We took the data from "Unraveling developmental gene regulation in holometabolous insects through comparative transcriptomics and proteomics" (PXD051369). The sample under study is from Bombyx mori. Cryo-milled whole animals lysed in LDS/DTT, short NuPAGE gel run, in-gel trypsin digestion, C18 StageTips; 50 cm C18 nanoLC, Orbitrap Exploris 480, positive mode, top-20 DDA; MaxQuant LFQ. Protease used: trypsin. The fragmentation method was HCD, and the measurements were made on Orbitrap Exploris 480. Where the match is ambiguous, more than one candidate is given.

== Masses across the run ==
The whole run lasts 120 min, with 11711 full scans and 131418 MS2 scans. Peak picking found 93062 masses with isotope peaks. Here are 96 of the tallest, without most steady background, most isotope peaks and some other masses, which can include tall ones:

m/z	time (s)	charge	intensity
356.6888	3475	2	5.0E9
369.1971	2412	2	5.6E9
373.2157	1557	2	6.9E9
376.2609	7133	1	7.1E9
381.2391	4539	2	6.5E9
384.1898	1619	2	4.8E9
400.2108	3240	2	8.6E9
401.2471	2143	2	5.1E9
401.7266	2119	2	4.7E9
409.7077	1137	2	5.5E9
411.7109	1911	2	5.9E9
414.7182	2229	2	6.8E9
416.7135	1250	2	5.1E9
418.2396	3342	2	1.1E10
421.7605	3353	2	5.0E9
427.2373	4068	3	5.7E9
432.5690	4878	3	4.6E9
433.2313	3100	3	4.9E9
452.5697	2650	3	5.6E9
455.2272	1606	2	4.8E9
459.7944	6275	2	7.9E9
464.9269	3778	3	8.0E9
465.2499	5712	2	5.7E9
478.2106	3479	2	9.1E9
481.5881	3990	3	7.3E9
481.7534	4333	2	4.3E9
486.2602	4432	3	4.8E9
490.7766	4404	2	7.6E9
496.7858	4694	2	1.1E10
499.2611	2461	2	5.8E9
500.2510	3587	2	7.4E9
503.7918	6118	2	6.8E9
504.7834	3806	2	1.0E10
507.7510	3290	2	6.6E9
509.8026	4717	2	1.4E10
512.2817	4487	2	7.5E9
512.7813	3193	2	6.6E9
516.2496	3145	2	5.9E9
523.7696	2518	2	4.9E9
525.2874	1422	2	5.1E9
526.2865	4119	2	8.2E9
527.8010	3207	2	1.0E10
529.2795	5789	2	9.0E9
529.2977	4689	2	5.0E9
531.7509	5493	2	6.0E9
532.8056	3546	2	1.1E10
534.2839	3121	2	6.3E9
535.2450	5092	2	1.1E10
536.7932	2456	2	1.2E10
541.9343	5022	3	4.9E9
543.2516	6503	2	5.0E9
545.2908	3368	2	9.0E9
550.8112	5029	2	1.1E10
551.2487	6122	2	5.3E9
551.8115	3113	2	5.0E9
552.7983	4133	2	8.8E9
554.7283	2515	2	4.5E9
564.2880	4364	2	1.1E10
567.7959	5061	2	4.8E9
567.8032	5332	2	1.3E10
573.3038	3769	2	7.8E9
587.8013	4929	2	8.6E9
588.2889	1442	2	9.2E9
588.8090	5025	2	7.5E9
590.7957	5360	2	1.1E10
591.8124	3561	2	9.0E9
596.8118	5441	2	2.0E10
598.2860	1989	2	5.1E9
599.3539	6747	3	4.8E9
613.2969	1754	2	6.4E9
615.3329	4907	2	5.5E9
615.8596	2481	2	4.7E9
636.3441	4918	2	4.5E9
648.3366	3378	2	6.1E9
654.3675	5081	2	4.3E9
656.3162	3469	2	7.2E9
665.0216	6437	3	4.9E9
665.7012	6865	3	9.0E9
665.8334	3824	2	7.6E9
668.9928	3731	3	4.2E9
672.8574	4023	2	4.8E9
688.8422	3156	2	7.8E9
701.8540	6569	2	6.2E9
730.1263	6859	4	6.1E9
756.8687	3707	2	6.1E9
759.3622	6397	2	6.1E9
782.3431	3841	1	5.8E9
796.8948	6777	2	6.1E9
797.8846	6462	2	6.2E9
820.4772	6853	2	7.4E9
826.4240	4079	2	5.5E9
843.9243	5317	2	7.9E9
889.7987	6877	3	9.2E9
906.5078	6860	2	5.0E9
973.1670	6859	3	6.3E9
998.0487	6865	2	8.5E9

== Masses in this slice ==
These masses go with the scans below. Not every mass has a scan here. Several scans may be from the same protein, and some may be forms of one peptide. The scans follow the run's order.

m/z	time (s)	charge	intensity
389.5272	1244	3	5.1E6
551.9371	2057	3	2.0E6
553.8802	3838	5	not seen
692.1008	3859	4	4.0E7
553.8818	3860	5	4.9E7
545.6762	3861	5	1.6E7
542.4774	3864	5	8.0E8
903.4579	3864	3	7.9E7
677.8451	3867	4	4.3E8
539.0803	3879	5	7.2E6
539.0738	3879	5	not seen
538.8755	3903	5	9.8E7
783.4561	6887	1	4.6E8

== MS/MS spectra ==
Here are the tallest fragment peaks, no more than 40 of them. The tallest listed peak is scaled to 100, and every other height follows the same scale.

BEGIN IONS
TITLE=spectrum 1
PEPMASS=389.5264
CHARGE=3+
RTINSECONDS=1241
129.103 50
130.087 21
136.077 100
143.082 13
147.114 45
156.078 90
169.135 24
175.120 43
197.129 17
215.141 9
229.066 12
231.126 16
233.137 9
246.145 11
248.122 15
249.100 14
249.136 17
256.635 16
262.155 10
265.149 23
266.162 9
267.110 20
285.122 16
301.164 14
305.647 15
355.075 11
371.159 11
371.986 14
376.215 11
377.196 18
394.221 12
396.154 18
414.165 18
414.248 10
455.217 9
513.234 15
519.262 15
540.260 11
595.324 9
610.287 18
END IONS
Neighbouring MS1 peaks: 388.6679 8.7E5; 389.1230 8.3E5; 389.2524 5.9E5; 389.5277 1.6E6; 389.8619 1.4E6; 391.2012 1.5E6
Candidate: KHQYPVEEH, secure, 99%
From: Egg-specific protein (693022, Q17219)
Peak identities: 136.077 = imm. Y | 156.078 = y1 | 169.135 = int. PV-CO | 197.129 = int. PV | 249.136 = b2-NH3 | 266.162 = b2 | 267.110 = y2-H2O | 285.122 = y2 | 305.647 = y5^2+ | 376.215 = b3-H2O | 377.196 = b3-NH3 | 394.221 = b3 | 396.154 = y3-H2O | 414.165 = y3 | 455.217 = int. PVEE | 513.234 = y4 | 540.260 = b4-NH3 | 610.287 = y5

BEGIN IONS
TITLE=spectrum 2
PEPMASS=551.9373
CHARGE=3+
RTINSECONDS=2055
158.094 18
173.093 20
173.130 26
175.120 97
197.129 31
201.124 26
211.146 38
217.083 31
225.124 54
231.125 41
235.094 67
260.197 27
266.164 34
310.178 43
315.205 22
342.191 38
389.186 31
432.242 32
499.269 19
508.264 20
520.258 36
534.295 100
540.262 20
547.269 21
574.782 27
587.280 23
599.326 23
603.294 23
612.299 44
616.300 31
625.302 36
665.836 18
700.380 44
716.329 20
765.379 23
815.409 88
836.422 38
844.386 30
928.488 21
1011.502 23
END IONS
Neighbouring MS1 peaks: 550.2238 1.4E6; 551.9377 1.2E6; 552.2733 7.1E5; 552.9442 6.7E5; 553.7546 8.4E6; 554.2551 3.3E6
Candidate: KHQYPVEEHTVATD, favoured, 75%
From: Egg-specific protein (693022, Q17219), if the peptide is right
Peak identities: 217.083 = y2-H2O | 235.094 = y2 | 266.164 = b2 | 389.186 = int. QYP | 540.262 = b4-NH3 | 574.782 = b9^2+ | 616.300 = b10-H2O^2+ | 625.302 = b10^2+ | 665.836 = b11-H2O^2+ | 1011.502 = b8

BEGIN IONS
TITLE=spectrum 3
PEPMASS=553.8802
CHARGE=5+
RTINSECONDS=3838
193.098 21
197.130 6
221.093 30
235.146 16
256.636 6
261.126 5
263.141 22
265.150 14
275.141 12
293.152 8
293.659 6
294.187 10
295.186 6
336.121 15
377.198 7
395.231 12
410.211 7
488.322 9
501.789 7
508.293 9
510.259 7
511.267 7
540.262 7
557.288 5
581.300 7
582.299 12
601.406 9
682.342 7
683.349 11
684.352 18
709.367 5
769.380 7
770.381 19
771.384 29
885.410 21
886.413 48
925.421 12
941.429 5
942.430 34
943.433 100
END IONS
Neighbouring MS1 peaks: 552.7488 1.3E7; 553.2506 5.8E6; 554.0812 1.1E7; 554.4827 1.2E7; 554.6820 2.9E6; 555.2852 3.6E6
Candidate: KHQYPVEEHTVATDDGYH[+57.0215]LTVLR, outside chance, 30%
From: Egg-specific protein (693022, Q17219), if the peptide is right
Peak identities: 377.198 = b3-NH3 | 488.322 = y4 | 508.293 = y8^2+ | 540.262 = b4-NH3 | 557.288 = b4 | 601.406 = y5 | 709.367 = y12^2+

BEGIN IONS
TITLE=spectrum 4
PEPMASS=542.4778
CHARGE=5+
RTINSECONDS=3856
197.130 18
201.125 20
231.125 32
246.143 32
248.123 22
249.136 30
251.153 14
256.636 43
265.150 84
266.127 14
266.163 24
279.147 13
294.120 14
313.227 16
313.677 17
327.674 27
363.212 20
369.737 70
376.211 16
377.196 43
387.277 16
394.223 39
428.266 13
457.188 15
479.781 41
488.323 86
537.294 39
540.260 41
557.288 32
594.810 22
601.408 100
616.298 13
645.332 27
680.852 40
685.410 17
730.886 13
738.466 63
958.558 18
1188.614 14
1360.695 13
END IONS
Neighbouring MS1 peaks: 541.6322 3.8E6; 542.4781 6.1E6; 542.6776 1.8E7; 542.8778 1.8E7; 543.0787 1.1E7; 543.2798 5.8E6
Candidate: KHQYPVEEHTVATDDGYHLTVLR, secure, 99%
From: Egg-specific protein (693022, Q17219)
Peak identities: 197.130 = int. PV | 201.125 = int. TV | 249.136 = b2-NH3 | 251.153 = int. HL | 266.127 = int. HQ | 266.163 = b2 | 279.147 = b4^2+ | 327.674 = b5^2+ | 369.737 = y6^2+ | 376.211 = b3-H2O | 377.196 = b3-NH3 | 387.277 = y3 | 394.223 = b3 | 479.781 = y8^2+ | 488.323 = y4 | 537.294 = y9^2+ | 540.260 = b4-NH3 | 557.288 = b4 | 594.810 = y10^2+ | 601.408 = y5 | 616.298 = b10-H2O^2+ | 645.332 = y11^2+ | 680.852 = y12^2+ | 738.466 = y6 | 958.558 = y8 | 1188.614 = y10 | 1360.695 = y12

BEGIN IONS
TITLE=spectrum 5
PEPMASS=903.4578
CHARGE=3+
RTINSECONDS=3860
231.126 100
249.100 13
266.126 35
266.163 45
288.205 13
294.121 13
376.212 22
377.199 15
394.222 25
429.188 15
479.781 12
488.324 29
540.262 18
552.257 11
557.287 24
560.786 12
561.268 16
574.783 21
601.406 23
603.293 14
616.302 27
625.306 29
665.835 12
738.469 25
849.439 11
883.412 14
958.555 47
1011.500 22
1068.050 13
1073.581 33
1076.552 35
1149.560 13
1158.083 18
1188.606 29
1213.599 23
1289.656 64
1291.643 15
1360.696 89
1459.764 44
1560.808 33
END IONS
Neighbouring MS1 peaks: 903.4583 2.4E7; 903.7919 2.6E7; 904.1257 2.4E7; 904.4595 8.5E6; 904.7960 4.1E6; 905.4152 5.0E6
The same neutral mass as scan 4, at another charge and at about the same time. Recurring here: that scan's b4, y4, y5, y6, y8, y8^2+, y10 and y12.
Candidate: KHQYPVEEHTVATDDGYHLTVLR, secure, 98%
From: Egg-specific protein (693022, Q17219)
Peak identities: 266.126 = int. HQ | 266.163 = b2 | 288.205 = y2 | 376.212 = b3-H2O | 377.199 = b3-NH3 | 394.222 = b3 | 479.781 = y8^2+ | 488.324 = y4 | 540.262 = b4-NH3 | 557.287 = b4 | 574.783 = b9^2+ | 601.406 = y5 | 616.302 = b10-H2O^2+ | 625.306 = b10^2+ | 665.835 = b11-H2O^2+ | 738.469 = y6 | 849.439 = y15^2+ | 958.555 = y8 | 1011.500 = b8 | 1073.581 = y9 | 1076.552 = y19^2+ | 1149.560 = y20-NH3^2+ | 1158.083 = y20^2+ | 1188.606 = y10 | 1213.599 = y21-NH3^2+ | 1289.656 = y11 | 1360.696 = y12 | 1459.764 = y13 | 1560.808 = y14

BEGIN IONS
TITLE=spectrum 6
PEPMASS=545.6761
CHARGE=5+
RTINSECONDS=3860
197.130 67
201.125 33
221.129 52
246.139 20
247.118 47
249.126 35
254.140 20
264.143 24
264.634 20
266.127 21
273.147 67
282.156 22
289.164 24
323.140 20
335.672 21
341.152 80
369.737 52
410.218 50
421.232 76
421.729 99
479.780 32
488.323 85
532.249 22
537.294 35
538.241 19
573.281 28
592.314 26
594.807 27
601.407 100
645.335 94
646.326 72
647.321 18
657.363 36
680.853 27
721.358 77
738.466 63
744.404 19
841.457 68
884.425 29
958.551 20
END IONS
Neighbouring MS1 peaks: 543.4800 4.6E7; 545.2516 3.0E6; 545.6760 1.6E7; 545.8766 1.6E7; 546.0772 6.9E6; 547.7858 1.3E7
Against scan 4, the neutral mass is about 15.99 Da heavier. Recurring here: that scan's y6, y6^2+, y8, y8^2+, y9^2+, y10^2+, y11^2+ and y12^2+. Moved by the same mass, divided by the ion's charge: that scan's b2 to 282.156, b3 to 410.218, b4 to 573.281, b5^2+ to 335.672.
Candidate: KH[+15.9949]QYPVEEHTVATDDGYHLTVLR, favoured, 70%
From: Egg-specific protein (693022, Q17219), if the peptide is right
Peak identities: 282.156 = b2 | 335.672 = b5^2+ | 369.737 = y6^2+ | 410.218 = b3 | 479.780 = y8^2+ | 488.323 = y4 | 537.294 = y9^2+ | 573.281 = b4 | 594.807 = y10^2+ | 601.407 = y5 | 645.335 = y11^2+ | 680.853 = y12^2+ | 738.466 = y6 | 958.551 = y8

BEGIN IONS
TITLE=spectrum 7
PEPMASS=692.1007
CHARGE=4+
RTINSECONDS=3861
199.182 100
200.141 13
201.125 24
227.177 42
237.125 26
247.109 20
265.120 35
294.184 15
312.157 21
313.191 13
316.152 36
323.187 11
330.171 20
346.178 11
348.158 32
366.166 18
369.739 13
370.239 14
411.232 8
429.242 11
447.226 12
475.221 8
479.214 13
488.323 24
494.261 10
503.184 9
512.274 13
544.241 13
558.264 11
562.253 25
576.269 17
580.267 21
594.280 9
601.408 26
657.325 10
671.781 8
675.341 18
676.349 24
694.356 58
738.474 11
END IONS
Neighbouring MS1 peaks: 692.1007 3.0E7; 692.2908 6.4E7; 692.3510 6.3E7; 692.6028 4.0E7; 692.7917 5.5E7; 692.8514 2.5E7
Candidate: K[+57.0215]HQYPVEEHTVATDDGYHLTVLR, outside chance, 20%; alternatively KH[+57.0215]QYPVEEHTVATDDGYHLTVLR, outside chance, 15%
The site of the modification is ambiguous.
From: Egg-specific protein (693022, Q17219), if the peptide is right
Peak identities (first sequence): 323.187 = b2 | 369.739 = y6^2+ | 488.323 = y4 | 594.280 = b9-H2O^2+ | 601.408 = y5 | 694.356 = b11-H2O^2+ | 738.474 = y6

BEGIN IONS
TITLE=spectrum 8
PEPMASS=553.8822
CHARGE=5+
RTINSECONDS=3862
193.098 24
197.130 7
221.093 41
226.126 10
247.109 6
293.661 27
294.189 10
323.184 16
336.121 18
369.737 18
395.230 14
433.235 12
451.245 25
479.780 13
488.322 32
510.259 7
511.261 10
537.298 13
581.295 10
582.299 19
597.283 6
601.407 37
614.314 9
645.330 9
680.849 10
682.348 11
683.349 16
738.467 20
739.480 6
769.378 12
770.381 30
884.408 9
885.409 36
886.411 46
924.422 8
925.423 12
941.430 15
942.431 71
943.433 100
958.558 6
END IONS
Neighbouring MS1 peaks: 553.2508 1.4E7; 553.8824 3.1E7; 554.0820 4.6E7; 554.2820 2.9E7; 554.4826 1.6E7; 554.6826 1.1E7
Candidate: K[+57.0215]HQYPVEEHTVATDDGYHLTVLR, outside chance, 15%; alternatively KH[+57.0215]QYPVEEHTVATDDGYHLTVLR, outside chance, 10%; alternatively [+57.0215]-KHQYPVEEHTVATDDGYHLTVLR, outside chance, 10%
The site of the modification is ambiguous.
From: Egg-specific protein (693022, Q17219), if the peptide is right
Peak identities (first sequence): 226.126 = b3^2+ | 323.184 = b2 | 336.121 = int. DGY | 369.737 = y6^2+ | 433.235 = b3-H2O | 451.245 = b3 | 479.780 = y8^2+ | 488.322 = y4 | 537.298 = y9^2+ | 597.283 = b4-NH3 | 601.407 = y5 | 614.314 = b4 | 645.330 = y11^2+ | 680.849 = y12^2+ | 738.467 = y6 | 924.422 = b16-NH3^2+ | 958.558 = y8

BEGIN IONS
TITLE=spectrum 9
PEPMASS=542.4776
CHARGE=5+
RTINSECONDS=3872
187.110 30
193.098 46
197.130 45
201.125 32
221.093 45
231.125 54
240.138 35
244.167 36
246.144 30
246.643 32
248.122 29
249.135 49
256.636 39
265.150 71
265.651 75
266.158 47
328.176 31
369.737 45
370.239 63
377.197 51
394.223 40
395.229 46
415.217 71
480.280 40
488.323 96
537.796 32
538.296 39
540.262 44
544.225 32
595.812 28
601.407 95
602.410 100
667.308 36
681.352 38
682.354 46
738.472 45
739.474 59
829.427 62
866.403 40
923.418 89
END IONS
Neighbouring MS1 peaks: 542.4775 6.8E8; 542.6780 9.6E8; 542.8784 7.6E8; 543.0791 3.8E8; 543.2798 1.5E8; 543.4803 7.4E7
The same neutral mass as scan 5, in a different charge state and at about the same time. The peaks in common include scan 5's b3, y4, y5 and y6.
Candidate: KHQYPVEEHTVATDDGYHLTVLR, uncertain, 60%
From: Egg-specific protein (693022, Q17219), if the peptide is right
Peak identities: 249.135 = b2-NH3 | 369.737 = y6^2+ | 377.197 = b3-NH3 | 394.223 = b3 | 488.323 = y4 | 540.262 = b4-NH3 | 601.407 = y5 | 738.472 = y6

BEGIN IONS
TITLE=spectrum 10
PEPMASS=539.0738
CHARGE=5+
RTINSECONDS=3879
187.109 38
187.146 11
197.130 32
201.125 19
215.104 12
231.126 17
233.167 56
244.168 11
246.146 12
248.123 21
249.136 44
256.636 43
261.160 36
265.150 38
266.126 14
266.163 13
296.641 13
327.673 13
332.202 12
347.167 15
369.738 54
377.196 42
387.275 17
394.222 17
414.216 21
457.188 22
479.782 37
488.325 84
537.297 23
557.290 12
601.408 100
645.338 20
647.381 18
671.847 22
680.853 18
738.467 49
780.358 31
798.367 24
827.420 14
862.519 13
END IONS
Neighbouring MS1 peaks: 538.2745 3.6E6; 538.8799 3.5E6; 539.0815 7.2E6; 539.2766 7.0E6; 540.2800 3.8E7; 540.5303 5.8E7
Candidate: unidentified

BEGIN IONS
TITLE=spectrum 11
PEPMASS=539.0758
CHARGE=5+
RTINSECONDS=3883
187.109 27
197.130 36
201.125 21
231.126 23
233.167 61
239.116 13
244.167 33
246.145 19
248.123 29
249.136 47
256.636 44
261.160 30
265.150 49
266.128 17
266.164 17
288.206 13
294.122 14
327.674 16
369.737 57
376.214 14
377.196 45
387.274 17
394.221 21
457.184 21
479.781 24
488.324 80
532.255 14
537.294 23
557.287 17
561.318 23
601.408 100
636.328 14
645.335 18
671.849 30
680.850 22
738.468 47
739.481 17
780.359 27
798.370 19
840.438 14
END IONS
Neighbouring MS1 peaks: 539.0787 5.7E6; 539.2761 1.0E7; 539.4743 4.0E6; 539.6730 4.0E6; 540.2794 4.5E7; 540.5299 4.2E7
Candidate: not identified

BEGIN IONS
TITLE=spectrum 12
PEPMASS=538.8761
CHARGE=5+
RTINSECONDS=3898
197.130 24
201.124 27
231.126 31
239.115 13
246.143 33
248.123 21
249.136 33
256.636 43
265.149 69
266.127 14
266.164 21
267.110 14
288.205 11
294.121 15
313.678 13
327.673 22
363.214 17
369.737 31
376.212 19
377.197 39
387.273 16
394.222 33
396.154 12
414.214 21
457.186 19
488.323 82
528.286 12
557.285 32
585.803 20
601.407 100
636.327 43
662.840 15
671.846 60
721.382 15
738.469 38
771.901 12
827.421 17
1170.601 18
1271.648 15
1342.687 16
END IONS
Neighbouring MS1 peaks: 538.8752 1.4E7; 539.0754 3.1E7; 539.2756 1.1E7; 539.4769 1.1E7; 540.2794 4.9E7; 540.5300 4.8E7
Compared with scan 5, the neutral mass is about 18.01 Da lighter. The peaks in common include that scan's b2, b3, b4, y2, y4, y5 and y6. Shifted by that mass: that scan's y10 to 1170.601, y11 to 1271.648, y12 to 1342.687.
Candidate: KHQYPVEEHTVATDD[-18.0106]GYHLTVLR, favoured, 75%; alternatively KHQYPVEEHTVATD[-18.0106]DGYHLTVLR, outside chance, 10%
The site of the modification is ambiguous.
From: Egg-specific protein (693022, Q17219)
Peak identities (first sequence): 197.130 = int. PV | 201.124 = int. TV | 239.115 = int. HT | 249.136 = b2-NH3 | 266.127 = int. HQ | 266.164 = b2 | 267.110 = int. EH | 288.205 = y2 | 327.673 = b5^2+ | 369.737 = y6^2+ | 376.212 = b3-H2O | 377.197 = b3-NH3 | 387.273 = y3 | 394.222 = b3 | 396.154 = int. EEH | 414.214 = int. YHL | 488.323 = y4 | 528.286 = y9^2+ | 557.285 = b4 | 585.803 = y10^2+ | 601.407 = y5 | 636.327 = y11^2+ | 662.840 = y12-H2O^2+ | 671.846 = y12^2+ | 721.382 = y13^2+ | 738.469 = y6 | 771.901 = y14^2+ | 1170.601 = y10 | 1271.648 = y11 | 1342.687 = y12

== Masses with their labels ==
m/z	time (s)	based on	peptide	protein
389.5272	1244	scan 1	KHQYPVEEH	Egg-specific protein (Q17219)
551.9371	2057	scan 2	KHQYPVEEHTVATD (uncertain)	Egg-specific protein (Q17219), if the peptide is right
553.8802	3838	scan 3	KHQYPVEEHTVATDDGYH[+57.0215]LTVLR (only a guess)	Egg-specific protein (Q17219), if the peptide is right
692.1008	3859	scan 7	K[+57.0215]HQYPVEEHTVATDDGYHLTVLR (only a guess)	Egg-specific protein (Q17219), if the peptide is right
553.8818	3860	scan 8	K[+57.0215]HQYPVEEHTVATDDGYHLTVLR (only a guess)	Egg-specific protein (Q17219), if the peptide is right
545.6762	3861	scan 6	KH[+15.9949]QYPVEEHTVATDDGYHLTVLR (uncertain)	Egg-specific protein (Q17219), if the peptide is right
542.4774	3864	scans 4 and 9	KHQYPVEEHTVATDDGYHLTVLR	Egg-specific protein (Q17219)
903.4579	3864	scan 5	KHQYPVEEHTVATDDGYHLTVLR	Egg-specific protein (Q17219)
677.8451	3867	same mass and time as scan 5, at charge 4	KHQYPVEEHTVATDDGYHLTVLR	Egg-specific protein (Q17219)
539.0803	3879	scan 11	no label	-
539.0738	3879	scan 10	no label	-
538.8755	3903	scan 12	KHQYPVEEHTVATDD[-18.0106]GYHLTVLR (site uncertain)	Egg-specific protein (Q17219)
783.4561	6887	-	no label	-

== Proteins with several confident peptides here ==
- Scans 1, 4, 5 and 12: 2 peptides of Egg-specific protein (693022, Q17219). These scans cover residues 198-220 of its 559 residues. Scans 2, 3, 6, 7, 8 and 9 may belong here too.